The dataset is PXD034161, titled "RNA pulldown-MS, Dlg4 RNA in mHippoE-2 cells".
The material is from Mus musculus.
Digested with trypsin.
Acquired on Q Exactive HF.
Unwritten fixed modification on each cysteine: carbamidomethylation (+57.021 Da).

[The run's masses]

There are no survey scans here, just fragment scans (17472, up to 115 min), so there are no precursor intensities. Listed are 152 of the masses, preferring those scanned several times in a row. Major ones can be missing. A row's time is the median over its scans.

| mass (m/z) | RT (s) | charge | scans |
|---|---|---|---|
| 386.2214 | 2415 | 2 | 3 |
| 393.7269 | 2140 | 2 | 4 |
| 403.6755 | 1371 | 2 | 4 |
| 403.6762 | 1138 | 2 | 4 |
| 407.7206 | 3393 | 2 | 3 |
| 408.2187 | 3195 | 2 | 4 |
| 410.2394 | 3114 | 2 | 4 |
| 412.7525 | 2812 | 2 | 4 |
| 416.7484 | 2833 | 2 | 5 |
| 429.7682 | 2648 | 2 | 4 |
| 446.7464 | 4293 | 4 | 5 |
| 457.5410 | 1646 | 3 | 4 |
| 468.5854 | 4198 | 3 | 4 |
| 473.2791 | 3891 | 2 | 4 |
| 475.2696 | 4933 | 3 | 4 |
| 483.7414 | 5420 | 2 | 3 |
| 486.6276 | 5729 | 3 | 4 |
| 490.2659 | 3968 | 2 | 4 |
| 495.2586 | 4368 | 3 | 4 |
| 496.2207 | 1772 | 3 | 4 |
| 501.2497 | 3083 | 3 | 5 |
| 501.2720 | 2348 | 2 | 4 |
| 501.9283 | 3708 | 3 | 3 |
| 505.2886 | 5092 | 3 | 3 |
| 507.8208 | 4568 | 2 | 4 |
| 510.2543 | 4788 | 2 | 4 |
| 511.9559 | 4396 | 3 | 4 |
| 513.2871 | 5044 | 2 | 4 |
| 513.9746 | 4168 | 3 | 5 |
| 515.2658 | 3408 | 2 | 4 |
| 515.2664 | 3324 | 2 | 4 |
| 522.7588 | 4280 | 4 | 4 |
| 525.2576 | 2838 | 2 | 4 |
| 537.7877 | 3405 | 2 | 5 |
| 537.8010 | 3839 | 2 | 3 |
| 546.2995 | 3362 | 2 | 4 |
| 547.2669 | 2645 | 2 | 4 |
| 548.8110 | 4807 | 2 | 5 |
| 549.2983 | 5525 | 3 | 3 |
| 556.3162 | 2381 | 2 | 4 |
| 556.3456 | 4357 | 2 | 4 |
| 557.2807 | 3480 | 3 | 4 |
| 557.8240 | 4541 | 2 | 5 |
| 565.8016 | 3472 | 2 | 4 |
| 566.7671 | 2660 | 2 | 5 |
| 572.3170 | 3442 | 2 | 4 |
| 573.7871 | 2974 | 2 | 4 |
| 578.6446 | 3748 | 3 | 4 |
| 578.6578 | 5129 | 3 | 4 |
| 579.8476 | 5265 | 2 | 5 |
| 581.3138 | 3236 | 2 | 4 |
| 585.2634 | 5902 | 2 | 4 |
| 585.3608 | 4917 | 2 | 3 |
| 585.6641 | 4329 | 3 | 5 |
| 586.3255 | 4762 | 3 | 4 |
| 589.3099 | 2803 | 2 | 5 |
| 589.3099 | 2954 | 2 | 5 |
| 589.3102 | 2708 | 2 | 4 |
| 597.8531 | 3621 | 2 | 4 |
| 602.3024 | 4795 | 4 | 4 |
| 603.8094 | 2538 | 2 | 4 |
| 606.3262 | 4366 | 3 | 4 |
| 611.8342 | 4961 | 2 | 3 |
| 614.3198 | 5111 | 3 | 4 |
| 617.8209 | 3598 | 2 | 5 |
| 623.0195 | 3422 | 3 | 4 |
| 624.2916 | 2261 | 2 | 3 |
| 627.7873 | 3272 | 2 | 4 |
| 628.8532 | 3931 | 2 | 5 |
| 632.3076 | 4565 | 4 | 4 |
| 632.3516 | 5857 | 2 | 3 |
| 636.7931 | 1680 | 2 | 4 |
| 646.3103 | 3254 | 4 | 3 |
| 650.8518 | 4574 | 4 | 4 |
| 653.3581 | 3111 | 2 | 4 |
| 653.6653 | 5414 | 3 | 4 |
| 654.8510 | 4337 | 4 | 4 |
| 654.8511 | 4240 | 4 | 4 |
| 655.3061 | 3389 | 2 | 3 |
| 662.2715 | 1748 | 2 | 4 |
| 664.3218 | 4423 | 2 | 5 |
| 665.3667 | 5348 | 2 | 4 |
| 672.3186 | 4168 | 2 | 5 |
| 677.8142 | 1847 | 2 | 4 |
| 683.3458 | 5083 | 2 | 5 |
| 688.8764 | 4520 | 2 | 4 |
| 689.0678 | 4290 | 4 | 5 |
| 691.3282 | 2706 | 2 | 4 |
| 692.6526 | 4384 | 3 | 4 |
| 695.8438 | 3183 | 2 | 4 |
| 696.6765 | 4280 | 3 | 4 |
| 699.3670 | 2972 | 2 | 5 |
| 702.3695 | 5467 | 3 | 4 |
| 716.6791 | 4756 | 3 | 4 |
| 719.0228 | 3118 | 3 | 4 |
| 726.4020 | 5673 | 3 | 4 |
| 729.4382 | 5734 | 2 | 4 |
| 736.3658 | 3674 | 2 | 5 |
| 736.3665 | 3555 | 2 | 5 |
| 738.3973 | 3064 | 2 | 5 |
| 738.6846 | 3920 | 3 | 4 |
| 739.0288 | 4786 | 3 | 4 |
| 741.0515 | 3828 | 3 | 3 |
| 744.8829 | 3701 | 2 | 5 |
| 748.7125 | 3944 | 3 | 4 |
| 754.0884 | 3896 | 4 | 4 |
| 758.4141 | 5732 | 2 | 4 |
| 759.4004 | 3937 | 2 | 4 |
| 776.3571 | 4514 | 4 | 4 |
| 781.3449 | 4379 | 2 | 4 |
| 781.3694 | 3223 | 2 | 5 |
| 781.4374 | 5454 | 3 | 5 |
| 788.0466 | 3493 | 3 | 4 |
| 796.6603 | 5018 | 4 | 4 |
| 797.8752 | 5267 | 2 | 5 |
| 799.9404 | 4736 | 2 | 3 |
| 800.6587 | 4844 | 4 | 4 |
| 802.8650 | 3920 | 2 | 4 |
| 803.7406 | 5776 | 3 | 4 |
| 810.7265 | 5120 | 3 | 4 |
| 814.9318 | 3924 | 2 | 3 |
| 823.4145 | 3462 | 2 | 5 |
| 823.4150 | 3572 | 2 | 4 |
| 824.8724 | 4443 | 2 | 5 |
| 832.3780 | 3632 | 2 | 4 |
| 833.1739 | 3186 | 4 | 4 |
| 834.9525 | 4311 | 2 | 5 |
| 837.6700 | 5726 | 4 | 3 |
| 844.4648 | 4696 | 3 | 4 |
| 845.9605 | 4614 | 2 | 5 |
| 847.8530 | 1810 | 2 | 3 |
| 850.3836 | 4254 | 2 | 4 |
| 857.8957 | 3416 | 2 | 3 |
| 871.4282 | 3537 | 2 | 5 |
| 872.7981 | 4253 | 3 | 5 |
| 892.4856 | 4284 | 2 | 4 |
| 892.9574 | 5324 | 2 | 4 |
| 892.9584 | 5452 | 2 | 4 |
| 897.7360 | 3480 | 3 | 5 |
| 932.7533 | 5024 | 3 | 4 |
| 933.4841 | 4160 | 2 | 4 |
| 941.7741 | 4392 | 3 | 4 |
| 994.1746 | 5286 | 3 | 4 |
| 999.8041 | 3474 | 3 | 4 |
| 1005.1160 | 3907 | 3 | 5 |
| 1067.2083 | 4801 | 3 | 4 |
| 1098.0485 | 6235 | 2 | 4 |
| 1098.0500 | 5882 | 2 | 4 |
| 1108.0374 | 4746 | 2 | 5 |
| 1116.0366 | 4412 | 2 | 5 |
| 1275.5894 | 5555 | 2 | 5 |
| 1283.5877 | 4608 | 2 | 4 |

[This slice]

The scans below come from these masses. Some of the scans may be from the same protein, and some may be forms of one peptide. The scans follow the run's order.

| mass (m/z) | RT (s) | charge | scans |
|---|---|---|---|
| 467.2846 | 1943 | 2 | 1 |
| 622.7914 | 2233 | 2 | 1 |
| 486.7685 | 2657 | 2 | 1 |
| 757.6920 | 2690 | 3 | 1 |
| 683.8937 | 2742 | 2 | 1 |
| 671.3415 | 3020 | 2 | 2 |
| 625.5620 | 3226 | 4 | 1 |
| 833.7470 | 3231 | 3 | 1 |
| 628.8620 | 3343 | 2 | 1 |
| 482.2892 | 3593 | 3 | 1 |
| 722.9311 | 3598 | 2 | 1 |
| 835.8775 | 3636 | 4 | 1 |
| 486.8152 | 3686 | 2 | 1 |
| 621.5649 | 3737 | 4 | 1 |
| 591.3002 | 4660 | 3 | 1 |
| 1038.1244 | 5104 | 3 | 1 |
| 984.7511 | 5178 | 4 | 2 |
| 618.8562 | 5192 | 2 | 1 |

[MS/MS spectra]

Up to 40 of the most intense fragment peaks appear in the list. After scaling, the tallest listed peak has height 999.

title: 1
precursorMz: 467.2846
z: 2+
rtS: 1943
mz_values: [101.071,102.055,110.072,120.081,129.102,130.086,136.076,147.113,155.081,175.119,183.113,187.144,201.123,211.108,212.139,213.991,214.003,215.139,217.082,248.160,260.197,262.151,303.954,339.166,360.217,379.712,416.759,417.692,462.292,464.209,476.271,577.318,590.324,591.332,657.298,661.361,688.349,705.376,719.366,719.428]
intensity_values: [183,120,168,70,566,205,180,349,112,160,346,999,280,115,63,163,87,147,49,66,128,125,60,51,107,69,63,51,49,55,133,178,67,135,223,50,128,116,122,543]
Best match: TIKETLTK
ID confidence: 99%
Runners-up: n/a
From: Gag-Pol polyprotein (A0A240FAT1)
Fragment ions: a2 (187.144), y1-H2O (129.102), y6 (719.428), y1 (147.113), y1-NH3 (130.086), b2 (215.139), y5 (591.332), E immonium (102.055), y6++ (360.217), y2 (248.160), y7++ (416.759), y4 (462.292)

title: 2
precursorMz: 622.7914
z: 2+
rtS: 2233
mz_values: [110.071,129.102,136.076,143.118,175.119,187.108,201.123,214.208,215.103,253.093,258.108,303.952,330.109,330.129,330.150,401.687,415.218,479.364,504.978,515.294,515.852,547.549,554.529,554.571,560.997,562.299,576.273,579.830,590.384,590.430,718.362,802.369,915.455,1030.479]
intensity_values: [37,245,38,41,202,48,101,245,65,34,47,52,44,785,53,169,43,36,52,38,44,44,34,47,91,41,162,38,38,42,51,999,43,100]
Best match: VDDLPEGTQDR
ID confidence: 99%
Runners-up: n/a
From: Sister chromatid cohesion protein DCC1 (DSCC1, Q14AI0)
Fragment ions: y7 (802.369), b3 (330.129), y1 (175.119), y7++ (401.687), y5 (576.273), y9 (1030.479), b2 (215.103), a2 (187.108), y8 (915.455)

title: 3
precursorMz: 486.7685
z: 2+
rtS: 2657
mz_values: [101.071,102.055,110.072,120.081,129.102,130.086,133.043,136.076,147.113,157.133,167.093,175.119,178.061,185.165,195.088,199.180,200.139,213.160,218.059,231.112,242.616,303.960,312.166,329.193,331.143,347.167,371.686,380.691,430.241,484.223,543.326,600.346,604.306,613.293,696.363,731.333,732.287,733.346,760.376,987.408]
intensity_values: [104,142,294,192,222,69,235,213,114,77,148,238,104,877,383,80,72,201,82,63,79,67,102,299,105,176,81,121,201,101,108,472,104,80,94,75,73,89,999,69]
Best match: VICGLTPGR
ID confidence: 99%
Runners-up: n/a
From: Kinesin-like protein KIF23 (Kif23, E9Q5G3)
Fragment ions: y7 (760.376), a2 (185.165), y6 (600.346), y3 (329.193), y1 (175.119), C(cam) immonium (133.043), y4 (430.241), b2 (213.160), y7++ (380.691), y5 (543.326), ICG internal (331.143), y3-NH3 (312.166), CG internal (218.059), y7-H2O++ (371.686)

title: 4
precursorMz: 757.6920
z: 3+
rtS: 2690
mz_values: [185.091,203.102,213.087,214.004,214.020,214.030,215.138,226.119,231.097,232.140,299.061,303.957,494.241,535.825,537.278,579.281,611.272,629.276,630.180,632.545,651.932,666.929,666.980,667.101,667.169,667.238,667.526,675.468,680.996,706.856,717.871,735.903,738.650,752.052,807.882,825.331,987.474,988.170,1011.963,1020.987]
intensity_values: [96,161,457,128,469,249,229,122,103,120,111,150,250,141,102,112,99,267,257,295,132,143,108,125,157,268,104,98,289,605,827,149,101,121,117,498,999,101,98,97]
Best match: ETPDTLSDPQTVPEEEREAK
ID confidence: 60%
Runners-up: n/a
From: E3 ubiquitin-protein ligase listerin (Ltn1, Q6A009), if the peptide is right
Fragment ions: y8 (987.474), y12++ (706.856), b2-H2O (213.087), y18+++ (680.996), PDTLSD internal (629.276), y8++ (494.241), a2 (203.102), y14++ (807.882), b2 (231.097), y18++ (1020.987)

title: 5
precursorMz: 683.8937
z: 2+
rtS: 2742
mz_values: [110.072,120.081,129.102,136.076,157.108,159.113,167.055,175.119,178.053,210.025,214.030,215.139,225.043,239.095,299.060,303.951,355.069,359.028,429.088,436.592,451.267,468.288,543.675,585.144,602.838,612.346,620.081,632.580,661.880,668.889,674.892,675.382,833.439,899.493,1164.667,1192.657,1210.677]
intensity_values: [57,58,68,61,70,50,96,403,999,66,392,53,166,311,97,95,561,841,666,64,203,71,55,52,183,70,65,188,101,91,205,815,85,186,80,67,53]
Best match: RSTSPIIGSPPVR
ID confidence: 90%
Runners-up: n/a
From: Protein PAT1 homolog 1 (Patl1, Q3TC46)
Fragment ions: prec-NH3++ (675.382), y1 (175.119), prec-H2O++ (674.892), y4-NH3 (451.267), b9 (899.493), a12 (1164.667), y4 (468.288), y1-H2O (157.108), y6 (612.346), b12 (1192.657), y12 (1210.677)

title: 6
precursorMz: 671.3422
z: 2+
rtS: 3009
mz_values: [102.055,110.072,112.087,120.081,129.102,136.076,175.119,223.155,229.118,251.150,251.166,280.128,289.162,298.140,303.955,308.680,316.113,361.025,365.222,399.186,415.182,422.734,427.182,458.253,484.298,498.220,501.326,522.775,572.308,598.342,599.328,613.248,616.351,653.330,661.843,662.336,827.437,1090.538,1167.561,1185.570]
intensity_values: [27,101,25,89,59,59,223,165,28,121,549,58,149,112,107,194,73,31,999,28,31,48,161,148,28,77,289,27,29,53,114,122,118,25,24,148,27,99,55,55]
Best match: KESINEELHSR
ID confidence: 20%
Runners-up: TSRYSMREVGR, 10%
From: Sodium/hydrogen exchanger 4 (Slc9a4, Q8BUE1), if the peptide is right
Fragment ions (best match): y1 (175.119), prec-H2O++ (662.336), b4 (458.253), H immonium (110.072), b10 (1167.561), b5 (572.308), E immonium (102.055), R-NH3 immonium (112.087)

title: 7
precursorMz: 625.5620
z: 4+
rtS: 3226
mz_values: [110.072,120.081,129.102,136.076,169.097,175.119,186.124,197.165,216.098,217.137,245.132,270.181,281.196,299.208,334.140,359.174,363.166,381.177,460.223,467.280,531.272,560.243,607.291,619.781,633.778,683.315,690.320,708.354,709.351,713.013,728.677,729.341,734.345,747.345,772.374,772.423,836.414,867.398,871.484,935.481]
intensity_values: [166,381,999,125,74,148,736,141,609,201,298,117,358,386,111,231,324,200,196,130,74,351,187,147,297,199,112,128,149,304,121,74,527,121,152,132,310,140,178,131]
Best match: GKLPGQERPSDDHFVQIM(ox)CIR
ID confidence: 90%
Runners-up: n/a
From: Protein PAT1 homolog 1 (Patl1, Q3TC46)
Fragment ions: b2 (186.124), y18+++ (734.345), b3 (299.208), F immonium (120.081), b3-H2O (281.196), y6 (836.414), y7-CH4SO (871.484), H immonium (110.072), b13++ (709.351), y1 (175.119), y7 (935.481), y5 (708.354), y4-CH4SO (531.272), b2-NH3 (169.097)

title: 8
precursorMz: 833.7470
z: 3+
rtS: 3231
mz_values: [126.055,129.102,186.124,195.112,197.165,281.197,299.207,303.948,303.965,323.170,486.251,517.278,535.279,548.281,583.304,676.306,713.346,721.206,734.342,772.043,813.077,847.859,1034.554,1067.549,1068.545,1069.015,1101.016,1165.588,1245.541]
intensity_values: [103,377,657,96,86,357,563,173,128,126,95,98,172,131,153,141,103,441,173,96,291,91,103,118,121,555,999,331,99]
The same neutral mass as scan 7, in a different charge state and at about the same time. Recurring here: that scan's b2, b3 and y18+++.
Best match: GKLPGQERPSDDHFVQIM(ox)CIR
ID confidence: 60%
Runners-up: n/a
From: Protein PAT1 homolog 1 (Patl1, Q3TC46), if the peptide is right
Fragment ions: y18++ (1101.016), b2 (186.124), b3 (299.207), y18-CH4SO++ (1069.015), b3-H2O (281.197), b11 (1165.588), y18+++ (734.342), b11++ (583.304), b10-NH3++ (517.278), y19+++ (772.043)

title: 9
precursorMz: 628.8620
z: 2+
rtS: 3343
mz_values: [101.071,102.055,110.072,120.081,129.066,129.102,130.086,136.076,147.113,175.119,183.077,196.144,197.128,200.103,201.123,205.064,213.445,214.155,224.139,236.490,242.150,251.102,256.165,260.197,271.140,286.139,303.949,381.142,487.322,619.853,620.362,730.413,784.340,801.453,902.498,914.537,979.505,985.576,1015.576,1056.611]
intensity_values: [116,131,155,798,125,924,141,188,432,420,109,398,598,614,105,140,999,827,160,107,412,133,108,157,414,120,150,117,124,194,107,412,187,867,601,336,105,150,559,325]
Best match: QIITAQDNIIK
ID confidence: 99%
Runners-up: n/a
From: Structural maintenance of chromosomes protein 2 (Smc2, Q8CG48)
Fragment ions: y1-H2O (129.102), y7 (801.453), a2 (214.155), y8 (902.498), y9 (1015.576), y1 (147.113), b2 (242.150), y6 (730.413), prec-H2O++ (619.853), b2-H2O (224.139), y2 (260.197), y1-NH3 (130.086), y4 (487.322), a1 (101.071), prec-NH3++ (620.362), b9-H2O (979.505)

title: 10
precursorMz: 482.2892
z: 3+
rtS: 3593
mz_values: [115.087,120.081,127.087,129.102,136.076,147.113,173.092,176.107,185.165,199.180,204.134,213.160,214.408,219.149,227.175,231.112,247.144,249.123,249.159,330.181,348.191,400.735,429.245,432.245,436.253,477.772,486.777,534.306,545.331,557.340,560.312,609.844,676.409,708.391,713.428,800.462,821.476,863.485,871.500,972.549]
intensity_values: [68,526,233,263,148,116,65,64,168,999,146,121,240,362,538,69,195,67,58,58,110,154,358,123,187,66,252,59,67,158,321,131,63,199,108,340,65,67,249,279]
Best match: LLVFTASGVKPQGK
ID confidence: 99%
Runners-up: n/a
From: Bifunctional polynucleotide phosphatase/kinase (Pnkp, Q9JLV6)
Fragment ions: a2 (199.180), b2 (227.175), F immonium (120.081), VF-CO internal (219.149), y4 (429.245), y8 (800.462), y11++ (560.312), y10 (972.549), y1-H2O (129.102), y10++ (486.777), y9 (871.500), VF internal (247.144), y9++ (436.253), LV-CO internal (185.165), y5 (557.340), y8++ (400.735), y2 (204.134), y12++ (609.844), LV internal (213.160), y1 (147.113), VFT internal (348.191), y7 (713.428), FT-H2O internal (231.112), FT internal (249.123), y10-H2O++ (477.772), TA internal (173.092), VFT-H2O internal (330.181)

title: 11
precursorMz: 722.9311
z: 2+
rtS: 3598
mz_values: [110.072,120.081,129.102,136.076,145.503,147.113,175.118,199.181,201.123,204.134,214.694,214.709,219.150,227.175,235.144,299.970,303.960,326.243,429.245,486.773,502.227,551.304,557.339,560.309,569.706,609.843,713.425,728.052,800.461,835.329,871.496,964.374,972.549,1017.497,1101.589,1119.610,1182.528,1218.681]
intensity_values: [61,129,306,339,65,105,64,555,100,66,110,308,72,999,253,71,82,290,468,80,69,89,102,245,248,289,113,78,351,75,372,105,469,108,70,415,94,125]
Same neutral mass as scan 10, at another charge and at about the same time. Recurring here: scan 10's y5, y7, y8, y9, y10, y10++, y11++ and y12++.
Best match: LLVFTASGVKPQGK
ID confidence: 99%
Runners-up: n/a
From: Bifunctional polynucleotide phosphatase/kinase (Pnkp, Q9JLV6)
Fragment ions: b2 (227.175), a2 (199.181), y10 (972.549), y4 (429.245), y11 (1119.610), y9 (871.496), y8 (800.461), y1-H2O (129.102), b3 (326.243), y12++ (609.843), y11++ (560.309), F immonium (120.081), y12 (1218.681), y7 (713.425), y1 (147.113), y5 (557.339), y11-H2O++ (551.304), y10++ (486.773), y2 (204.134)

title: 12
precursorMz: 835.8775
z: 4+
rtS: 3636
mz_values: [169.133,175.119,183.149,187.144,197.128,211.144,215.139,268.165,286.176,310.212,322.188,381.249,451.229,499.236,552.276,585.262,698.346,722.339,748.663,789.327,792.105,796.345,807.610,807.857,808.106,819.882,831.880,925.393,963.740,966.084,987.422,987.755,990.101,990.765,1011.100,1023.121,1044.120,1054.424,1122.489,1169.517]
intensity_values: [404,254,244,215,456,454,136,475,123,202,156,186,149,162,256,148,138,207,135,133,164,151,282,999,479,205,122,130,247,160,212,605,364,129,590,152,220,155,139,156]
Best match: LPVAADEQTGN(deam)GERDEM(ox)DLLGDHEENLAER
ID confidence: 80%
Runners-up: LPVAADEQ(deam)TGNGERDEM(ox)DLLGDHEENLAER, 5%
From: Protein PAT1 homolog 1 (Patl1, Q3TC46)
Fragment ions (best match): y29++++ iso1 (807.857), y26+++ iso1 (987.755), y27+++ (1011.100), y29++++ iso2 (808.106), PVA internal (268.165), b2 (211.144), y29++++ (807.610), y1 (175.119), y25+++ (963.740), a2 (183.149), y28+++ (1044.120), y26+++ (987.422), prec-CH4SO++++ (819.882), b3 (310.212), b4 (381.249), y8++ (499.236), y10 (1169.517), y10++ (585.262), y19++ (1122.489), y12++ (698.346), y19+++ (748.663), y24+++ (925.393)

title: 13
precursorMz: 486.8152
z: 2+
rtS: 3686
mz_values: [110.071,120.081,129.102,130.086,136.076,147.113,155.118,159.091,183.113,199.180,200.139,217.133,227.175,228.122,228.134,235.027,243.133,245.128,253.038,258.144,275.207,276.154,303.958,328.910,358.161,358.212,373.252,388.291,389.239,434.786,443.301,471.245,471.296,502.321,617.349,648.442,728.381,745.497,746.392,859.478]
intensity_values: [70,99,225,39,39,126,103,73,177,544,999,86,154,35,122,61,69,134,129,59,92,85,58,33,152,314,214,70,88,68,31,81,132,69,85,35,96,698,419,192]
Best match: NLPFLIKK
ID confidence: 99%
Runners-up: n/a
From: Protein PAT1 homolog 1 (Patl1, Q3TC46)
Fragment ions: a2 (200.139), y6 (745.497), LPF internal (358.212), y1-H2O (129.102), y6++ (373.252), LPFL internal (471.296), y1 (147.113), b2 (228.134), F immonium (120.081), y2 (275.207), y3 (388.291), y1-NH3 (130.086), y5 (648.442)

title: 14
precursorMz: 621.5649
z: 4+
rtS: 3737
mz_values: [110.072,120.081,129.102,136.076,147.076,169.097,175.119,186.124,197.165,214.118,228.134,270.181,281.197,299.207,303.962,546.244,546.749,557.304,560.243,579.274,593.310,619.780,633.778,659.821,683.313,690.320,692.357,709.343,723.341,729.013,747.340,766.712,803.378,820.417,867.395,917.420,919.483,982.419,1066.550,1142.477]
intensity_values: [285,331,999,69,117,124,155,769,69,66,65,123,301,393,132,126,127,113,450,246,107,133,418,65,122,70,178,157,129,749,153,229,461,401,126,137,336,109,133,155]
Against scan 7, this peptide measures about 15.99 Da lighter. The peaks in common include that scan's b2, b3, b13++ and y1. Shifted by that mass, divided by the ion's charge: that scan's y5 to 692.357, y6 to 820.417, y7 to 919.483, y18+++ to 729.013.
Best match: GKLPGQERPSDDHFVQIMCIR
ID confidence: 90%
Runners-up: n/a
From: Protein PAT1 homolog 1 (Patl1, Q3TC46)
Fragment ions: b2 (186.124), y18+++ (729.013), y6 (820.417), b3 (299.207), y7 (919.483), F immonium (120.081), b3-H2O (281.197), H immonium (110.072), y4 (579.274), y19+++ (766.712), y5 (692.357), b13++ (709.343), y1 (175.119), y8 (1066.550), b2-NH3 (169.097), y10++ (659.821), VQ internal (228.134)

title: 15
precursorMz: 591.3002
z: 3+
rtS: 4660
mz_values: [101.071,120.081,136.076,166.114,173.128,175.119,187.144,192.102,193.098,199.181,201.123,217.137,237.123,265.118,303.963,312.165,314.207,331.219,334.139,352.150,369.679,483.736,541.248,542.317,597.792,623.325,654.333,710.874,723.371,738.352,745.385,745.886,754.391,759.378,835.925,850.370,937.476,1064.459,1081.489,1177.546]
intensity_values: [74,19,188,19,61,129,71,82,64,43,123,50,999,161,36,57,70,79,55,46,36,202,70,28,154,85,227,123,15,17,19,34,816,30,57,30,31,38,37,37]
Best match: TYSLLLDVEDYERR
ID confidence: 99%
Runners-up: n/a
From: Protein PAT1 homolog 1 (Patl1, Q3TC46)
Fragment ions: a2 (237.123), y12++ (754.391), y10++ (654.333), y7++ (483.736), Y immonium (136.076), b2 (265.118), y9++ (597.792), y1 (175.119), y11++ (710.874), SL internal (201.123), y4 (623.325), y2 (331.219), SLL internal (314.207), y8++ (541.248), SL-CO internal (173.128), y4++ (312.165), y13++ (835.925), b3-H2O (334.139), b3 (352.150), y8-NH3 (1064.459), y9-NH3 (1177.546), y8 (1081.489), y5++ (369.679), y12-H2O++ iso1 (745.886), y6-NH3 (850.370), y12-H2O++ (745.385), y2++ (166.114), y5 (738.352)

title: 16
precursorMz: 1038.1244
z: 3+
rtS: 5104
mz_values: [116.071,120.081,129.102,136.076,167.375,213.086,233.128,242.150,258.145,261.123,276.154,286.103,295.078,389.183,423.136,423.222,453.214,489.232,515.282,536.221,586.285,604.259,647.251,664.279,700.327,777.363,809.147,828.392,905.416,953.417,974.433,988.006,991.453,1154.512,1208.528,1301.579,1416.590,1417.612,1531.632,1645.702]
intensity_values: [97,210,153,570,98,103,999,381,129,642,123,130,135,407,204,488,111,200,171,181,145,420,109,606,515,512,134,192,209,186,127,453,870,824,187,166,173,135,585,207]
Best match: IQM(ox)M(ox)QLQSTDPYLDDFYYQNYFEK
ID confidence: 99%
Runners-up: n/a
From: Protein PAT1 homolog 1 (Patl1, Q3TC46)
Fragment ions: PY-CO internal (233.128), y7 (991.453), y8 (1154.512), PY internal (261.123), b5 (664.279), y11 (1531.632), Y immonium (136.076), y5 (700.327), b6 (777.363), y3 (423.222), PYLDD internal (604.259), b3 (389.183), b2 (242.150), F immonium (120.081), b7 (905.416), QM(ox)M(ox) internal (423.136), DPYL internal (489.232), y6 (828.392), b10 (1208.528), b4 (536.221), y10 (1416.590), y9 (1301.579), y1-H2O (129.102), y4 (586.285), M(ox)M(ox) internal (295.078), y2-H2O (258.145), b8-H2O (974.433), y2 (276.154), b5-NH3 (647.251), DP internal (213.086)

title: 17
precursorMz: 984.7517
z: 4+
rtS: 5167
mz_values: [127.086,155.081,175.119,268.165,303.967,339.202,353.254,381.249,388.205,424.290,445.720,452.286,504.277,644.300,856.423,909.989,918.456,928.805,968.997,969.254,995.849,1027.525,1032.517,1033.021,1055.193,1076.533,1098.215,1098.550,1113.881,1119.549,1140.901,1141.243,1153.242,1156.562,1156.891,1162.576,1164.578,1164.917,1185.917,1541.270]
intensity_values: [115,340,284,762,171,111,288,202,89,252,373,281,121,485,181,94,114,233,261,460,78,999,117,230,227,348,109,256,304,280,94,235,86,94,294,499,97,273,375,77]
Best match: GPLLAQEM(ox)PTVSVLEYALPQRPLQGPEDDRDLSER
ID confidence: 90%
Runners-up: n/a
From: Protein PAT1 homolog 1 (Patl1, Q3TC46)
Fragment ions: y27+++ (1027.525), b3 (268.165), y31+++ (1185.917), y7++ (445.720), y28+++ (1076.533), b2 (155.081), a4 (353.254), y1 (175.119), b5 (452.286), y29+++ (1119.549), a5 (424.290), b4 (381.249), b8 (856.423), y4 (504.277), a2 (127.086), LPQ internal (339.202), y6++ (388.205)

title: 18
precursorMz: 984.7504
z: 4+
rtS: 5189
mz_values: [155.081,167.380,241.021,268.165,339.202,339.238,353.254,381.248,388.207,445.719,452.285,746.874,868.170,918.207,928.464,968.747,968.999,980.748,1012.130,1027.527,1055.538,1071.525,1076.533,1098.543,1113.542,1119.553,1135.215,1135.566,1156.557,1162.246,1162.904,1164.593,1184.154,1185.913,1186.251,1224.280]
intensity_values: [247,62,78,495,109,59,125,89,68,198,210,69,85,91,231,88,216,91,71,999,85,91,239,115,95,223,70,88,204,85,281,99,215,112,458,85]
The same precursor as scan 17 and at about the same time. Recurring here: that scan's b4, b5, y6++, y7++, y27+++, y28+++, y29+++ and y31+++.
Best match: GPLLAQEM(ox)PTVSVLEYALPQRPLQGPEDDRDLSER
ID confidence: 90%
Runners-up: n/a
From: Protein PAT1 homolog 1 (Patl1, Q3TC46)
Fragment ions: y27+++ (1027.527), b3 (268.165), y31+++ iso1 (1186.251), b2 (155.081), y28+++ (1076.533), y24+++ (928.464), y29+++ (1119.553), prec-CH4SO++++ iso1 (968.999), b5 (452.285), y7++ (445.719), a4 (353.254), y31+++ (1185.913), LPQ internal (339.202), b4 (381.248), prec-CH4SO++++ (968.747), b11-H2O (1135.566), y30+++ (1162.246), y6++ (388.207)

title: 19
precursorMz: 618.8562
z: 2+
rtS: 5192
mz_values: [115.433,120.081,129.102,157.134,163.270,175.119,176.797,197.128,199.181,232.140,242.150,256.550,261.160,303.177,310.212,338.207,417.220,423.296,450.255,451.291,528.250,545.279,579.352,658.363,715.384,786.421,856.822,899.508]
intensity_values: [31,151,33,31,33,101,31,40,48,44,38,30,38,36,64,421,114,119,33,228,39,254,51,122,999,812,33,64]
Best match: (pyro)-QLLLAGLQNAGR
ID confidence: 99%
Runners-up: n/a
From: Gag-Pol polyprotein (A0A240FAT1)
Fragment ions: y7 (715.384), y8 (786.421), b3 (338.207), y5 (545.279), b4 (451.291), y6 (658.363), a4 (423.296), y4 (417.220), y1 (175.119), y9 (899.508), a3 (310.212), b6 (579.352), y2 (232.140), a2 (197.128), y5-NH3 (528.250), LQ internal (242.150), y3 (303.177), y9++ (450.255)

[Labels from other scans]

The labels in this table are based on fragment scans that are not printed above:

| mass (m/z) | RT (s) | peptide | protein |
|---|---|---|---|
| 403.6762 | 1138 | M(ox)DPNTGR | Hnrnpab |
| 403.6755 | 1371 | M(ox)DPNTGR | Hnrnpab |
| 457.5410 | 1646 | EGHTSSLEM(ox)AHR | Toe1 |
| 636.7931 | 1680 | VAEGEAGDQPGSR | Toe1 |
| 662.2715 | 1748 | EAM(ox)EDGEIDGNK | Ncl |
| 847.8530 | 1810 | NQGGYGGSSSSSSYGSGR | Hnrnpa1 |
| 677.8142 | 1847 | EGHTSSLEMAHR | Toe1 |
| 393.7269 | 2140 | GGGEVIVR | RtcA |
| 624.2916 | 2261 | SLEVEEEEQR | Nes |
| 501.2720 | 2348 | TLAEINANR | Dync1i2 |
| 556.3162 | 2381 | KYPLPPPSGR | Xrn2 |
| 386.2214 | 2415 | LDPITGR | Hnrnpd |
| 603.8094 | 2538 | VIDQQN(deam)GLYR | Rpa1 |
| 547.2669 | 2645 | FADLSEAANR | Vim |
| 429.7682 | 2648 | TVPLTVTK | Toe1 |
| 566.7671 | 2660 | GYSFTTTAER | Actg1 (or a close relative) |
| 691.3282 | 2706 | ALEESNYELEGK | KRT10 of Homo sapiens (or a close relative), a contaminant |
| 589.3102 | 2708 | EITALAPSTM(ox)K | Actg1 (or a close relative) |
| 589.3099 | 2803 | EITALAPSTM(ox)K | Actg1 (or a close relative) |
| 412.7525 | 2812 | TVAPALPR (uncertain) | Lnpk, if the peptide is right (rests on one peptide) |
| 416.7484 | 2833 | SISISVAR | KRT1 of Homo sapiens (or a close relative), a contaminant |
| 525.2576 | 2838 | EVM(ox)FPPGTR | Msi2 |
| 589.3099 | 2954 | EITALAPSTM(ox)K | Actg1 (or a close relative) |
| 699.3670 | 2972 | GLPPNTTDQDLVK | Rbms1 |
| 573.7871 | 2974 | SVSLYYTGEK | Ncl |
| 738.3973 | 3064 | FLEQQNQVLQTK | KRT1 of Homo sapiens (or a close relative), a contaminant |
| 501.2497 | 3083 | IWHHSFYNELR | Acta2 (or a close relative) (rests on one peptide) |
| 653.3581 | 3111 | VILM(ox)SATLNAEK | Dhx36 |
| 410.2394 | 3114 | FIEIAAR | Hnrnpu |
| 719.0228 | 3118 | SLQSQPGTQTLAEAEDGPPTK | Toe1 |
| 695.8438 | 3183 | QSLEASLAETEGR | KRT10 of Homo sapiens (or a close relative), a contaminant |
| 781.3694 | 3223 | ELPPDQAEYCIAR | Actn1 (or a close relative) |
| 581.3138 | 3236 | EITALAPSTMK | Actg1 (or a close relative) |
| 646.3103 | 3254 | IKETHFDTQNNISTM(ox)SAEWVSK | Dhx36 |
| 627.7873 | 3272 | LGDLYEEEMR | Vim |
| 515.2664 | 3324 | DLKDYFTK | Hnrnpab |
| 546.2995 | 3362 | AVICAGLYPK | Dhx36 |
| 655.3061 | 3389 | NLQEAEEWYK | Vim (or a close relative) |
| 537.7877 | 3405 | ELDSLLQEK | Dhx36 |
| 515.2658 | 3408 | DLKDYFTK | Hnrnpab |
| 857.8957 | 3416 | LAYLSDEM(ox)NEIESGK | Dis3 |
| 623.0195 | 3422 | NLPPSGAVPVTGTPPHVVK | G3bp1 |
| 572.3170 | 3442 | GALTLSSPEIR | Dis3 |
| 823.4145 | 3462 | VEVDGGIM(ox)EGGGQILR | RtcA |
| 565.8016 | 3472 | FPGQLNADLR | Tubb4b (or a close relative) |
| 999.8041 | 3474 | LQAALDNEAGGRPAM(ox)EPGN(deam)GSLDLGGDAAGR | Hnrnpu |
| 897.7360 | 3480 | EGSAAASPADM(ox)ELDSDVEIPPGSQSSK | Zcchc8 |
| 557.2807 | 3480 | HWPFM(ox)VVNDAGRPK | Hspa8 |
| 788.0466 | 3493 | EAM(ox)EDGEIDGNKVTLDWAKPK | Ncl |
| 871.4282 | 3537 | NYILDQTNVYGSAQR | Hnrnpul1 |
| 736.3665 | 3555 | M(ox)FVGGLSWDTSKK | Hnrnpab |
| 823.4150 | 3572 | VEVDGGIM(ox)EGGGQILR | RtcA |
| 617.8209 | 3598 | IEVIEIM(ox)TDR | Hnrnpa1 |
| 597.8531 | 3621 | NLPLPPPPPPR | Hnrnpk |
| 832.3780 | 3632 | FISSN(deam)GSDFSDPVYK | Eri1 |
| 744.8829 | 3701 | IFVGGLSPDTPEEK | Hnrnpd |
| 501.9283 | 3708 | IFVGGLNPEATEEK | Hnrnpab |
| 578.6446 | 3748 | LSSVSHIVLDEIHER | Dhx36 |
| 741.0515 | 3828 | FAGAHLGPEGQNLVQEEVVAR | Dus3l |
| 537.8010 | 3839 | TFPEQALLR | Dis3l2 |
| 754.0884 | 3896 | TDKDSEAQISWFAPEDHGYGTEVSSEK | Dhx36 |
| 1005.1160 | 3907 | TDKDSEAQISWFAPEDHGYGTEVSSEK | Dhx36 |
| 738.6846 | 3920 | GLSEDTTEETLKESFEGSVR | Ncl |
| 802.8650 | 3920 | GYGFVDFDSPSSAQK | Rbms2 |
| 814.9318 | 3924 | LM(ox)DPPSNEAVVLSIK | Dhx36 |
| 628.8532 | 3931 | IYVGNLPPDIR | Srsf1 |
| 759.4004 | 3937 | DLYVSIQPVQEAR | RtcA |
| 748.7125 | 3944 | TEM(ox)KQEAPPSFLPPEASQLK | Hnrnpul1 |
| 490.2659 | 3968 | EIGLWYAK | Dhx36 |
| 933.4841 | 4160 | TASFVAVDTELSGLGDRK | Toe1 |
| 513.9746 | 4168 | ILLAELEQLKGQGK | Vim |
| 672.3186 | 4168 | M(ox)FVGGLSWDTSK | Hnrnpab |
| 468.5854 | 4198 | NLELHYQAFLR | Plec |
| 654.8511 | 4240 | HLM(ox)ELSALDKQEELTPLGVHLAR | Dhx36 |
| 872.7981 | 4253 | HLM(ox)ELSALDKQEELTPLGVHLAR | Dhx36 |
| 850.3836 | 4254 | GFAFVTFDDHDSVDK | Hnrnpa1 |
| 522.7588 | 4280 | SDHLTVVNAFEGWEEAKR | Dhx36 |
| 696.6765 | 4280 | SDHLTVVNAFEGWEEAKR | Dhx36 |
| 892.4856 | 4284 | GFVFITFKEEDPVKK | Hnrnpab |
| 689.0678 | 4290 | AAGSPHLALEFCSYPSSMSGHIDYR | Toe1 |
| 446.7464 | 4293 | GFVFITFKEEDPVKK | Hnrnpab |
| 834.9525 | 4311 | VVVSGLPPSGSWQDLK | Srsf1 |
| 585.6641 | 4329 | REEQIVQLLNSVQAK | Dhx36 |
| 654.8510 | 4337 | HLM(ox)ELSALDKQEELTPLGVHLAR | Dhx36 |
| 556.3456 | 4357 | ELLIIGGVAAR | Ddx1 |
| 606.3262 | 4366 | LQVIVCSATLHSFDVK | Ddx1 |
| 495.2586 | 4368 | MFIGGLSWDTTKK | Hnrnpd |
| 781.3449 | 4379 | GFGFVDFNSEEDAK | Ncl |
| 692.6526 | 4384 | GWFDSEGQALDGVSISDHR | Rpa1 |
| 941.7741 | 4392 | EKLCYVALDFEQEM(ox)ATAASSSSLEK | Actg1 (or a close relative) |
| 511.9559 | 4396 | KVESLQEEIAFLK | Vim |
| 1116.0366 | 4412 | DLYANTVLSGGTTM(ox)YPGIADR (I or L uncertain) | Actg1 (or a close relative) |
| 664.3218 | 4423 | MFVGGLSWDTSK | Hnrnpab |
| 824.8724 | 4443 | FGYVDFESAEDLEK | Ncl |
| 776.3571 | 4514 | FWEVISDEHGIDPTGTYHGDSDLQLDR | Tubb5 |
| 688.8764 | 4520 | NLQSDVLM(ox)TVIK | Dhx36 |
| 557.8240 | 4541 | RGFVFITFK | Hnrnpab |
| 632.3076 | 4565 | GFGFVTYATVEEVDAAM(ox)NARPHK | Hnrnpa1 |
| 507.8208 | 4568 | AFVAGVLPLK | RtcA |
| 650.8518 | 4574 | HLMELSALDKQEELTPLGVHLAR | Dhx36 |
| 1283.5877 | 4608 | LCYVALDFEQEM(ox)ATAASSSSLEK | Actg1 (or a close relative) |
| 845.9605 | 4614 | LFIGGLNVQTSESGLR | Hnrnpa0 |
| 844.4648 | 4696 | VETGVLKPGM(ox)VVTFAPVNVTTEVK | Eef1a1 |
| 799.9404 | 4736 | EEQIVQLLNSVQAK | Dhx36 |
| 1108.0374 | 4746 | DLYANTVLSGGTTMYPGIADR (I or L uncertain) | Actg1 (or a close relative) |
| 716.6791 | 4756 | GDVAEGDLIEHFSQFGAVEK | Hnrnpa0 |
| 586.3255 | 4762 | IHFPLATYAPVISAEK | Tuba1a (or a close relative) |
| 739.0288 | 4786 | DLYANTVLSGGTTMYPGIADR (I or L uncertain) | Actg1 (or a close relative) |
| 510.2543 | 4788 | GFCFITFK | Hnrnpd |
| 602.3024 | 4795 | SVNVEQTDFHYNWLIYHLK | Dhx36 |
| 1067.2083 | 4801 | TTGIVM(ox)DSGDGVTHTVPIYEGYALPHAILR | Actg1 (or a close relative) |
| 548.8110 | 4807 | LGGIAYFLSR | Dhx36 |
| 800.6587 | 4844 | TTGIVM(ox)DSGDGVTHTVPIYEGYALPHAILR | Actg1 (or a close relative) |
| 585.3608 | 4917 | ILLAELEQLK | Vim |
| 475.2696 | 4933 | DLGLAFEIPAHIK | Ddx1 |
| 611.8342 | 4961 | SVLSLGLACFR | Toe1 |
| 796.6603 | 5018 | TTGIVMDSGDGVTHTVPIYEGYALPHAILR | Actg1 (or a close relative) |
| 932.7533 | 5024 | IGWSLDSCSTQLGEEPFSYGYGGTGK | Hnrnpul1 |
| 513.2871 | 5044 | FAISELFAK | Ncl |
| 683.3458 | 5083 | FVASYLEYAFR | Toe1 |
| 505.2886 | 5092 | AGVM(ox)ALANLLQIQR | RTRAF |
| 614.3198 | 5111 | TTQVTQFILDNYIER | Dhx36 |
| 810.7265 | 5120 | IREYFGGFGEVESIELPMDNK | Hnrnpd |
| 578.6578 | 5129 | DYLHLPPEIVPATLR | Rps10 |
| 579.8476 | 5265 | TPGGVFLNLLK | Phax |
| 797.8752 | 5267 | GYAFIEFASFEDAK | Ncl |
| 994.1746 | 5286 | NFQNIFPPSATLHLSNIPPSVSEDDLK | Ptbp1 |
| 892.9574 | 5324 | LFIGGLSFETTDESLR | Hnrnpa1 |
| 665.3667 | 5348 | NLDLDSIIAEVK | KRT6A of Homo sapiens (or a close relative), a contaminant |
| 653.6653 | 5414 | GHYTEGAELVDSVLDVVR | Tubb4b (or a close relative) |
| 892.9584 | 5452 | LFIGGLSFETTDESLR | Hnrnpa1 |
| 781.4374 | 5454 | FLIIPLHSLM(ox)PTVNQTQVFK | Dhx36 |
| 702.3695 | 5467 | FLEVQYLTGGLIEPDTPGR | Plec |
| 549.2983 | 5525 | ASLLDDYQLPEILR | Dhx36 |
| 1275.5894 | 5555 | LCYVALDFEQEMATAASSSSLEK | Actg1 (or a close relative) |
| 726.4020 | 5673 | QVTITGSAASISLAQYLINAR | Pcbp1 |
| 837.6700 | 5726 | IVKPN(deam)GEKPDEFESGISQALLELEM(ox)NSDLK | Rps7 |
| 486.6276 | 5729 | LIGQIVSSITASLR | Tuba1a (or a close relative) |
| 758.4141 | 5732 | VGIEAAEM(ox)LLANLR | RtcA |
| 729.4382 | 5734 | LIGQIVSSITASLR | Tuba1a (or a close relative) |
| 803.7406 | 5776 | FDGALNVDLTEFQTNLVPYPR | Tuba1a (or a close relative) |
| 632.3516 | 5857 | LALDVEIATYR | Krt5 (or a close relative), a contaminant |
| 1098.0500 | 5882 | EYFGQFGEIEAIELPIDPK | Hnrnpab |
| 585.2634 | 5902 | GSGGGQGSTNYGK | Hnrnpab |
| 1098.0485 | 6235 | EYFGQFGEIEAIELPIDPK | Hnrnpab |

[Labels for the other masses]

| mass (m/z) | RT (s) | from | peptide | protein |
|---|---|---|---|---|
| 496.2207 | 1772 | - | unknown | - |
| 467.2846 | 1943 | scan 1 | TIKETLTK | Gag-Pol polyprotein (A0A240FAT1) |
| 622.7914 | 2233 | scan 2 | VDDLPEGTQDR | DSCC1 |
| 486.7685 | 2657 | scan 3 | VICGLTPGR | Kif23 |
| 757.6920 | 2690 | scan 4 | ETPDTLSDPQTVPEEEREAK (uncertain) | Ltn1, if the peptide is right |
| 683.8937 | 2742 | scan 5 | RSTSPIIGSPPVR | Patl1 |
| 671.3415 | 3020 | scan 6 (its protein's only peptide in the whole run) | KESINEELHSR (only a guess) | Slc9a4, if the peptide is right (rests on one peptide) |
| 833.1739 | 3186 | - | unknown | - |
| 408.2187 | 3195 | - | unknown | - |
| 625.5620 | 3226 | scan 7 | GKLPGQERPSDDHFVQIM(ox)CIR | Patl1 |
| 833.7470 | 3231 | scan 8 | GKLPGQERPSDDHFVQIM(ox)CIR (uncertain) | Patl1, if the peptide is right |
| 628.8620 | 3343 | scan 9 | QIITAQDNIIK | Smc2 |
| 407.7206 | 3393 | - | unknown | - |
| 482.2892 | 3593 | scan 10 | LLVFTASGVKPQGK | Pnkp |
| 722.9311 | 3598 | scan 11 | LLVFTASGVKPQGK | Pnkp |
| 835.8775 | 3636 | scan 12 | LPVAADEQTGN(deam)GERDEM(ox)DLLGDHEENLAER (site uncertain) | Patl1 |
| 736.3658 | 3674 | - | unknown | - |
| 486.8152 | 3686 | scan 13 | NLPFLIKK | Patl1 |
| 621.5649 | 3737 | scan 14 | GKLPGQERPSDDHFVQIMCIR | Patl1 |
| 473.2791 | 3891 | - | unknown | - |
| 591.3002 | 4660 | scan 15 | TYSLLLDVEDYERR | Patl1 |
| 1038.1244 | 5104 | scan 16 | IQM(ox)M(ox)QLQSTDPYLDDFYYQNYFEK | Patl1 |
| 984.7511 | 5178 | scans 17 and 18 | GPLLAQEM(ox)PTVSVLEYALPQRPLQGPEDDRDLSER | Patl1 |
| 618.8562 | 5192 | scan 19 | (pyro)-QLLLAGLQNAGR | Gag-Pol polyprotein (A0A240FAT1) |
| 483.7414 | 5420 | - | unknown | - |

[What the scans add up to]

- Scans 1 and 19: 2 peptides of Gag-Pol polyprotein (A0A240FAT1). These scans cover residues 334-345 and 1554-1561 of its 1734 residues.
- Scans 5, 7, 12, 13, 14, 15, 16, 17 and 18: 7 peptides of Protein PAT1 homolog 1 (Patl1, Q3TC46). These scans cover residues 60-89, 137-171, 176-188, 416-439, 529-542, 571-591 and 619-626 of its 770 residues. Scan 8 may belong here too.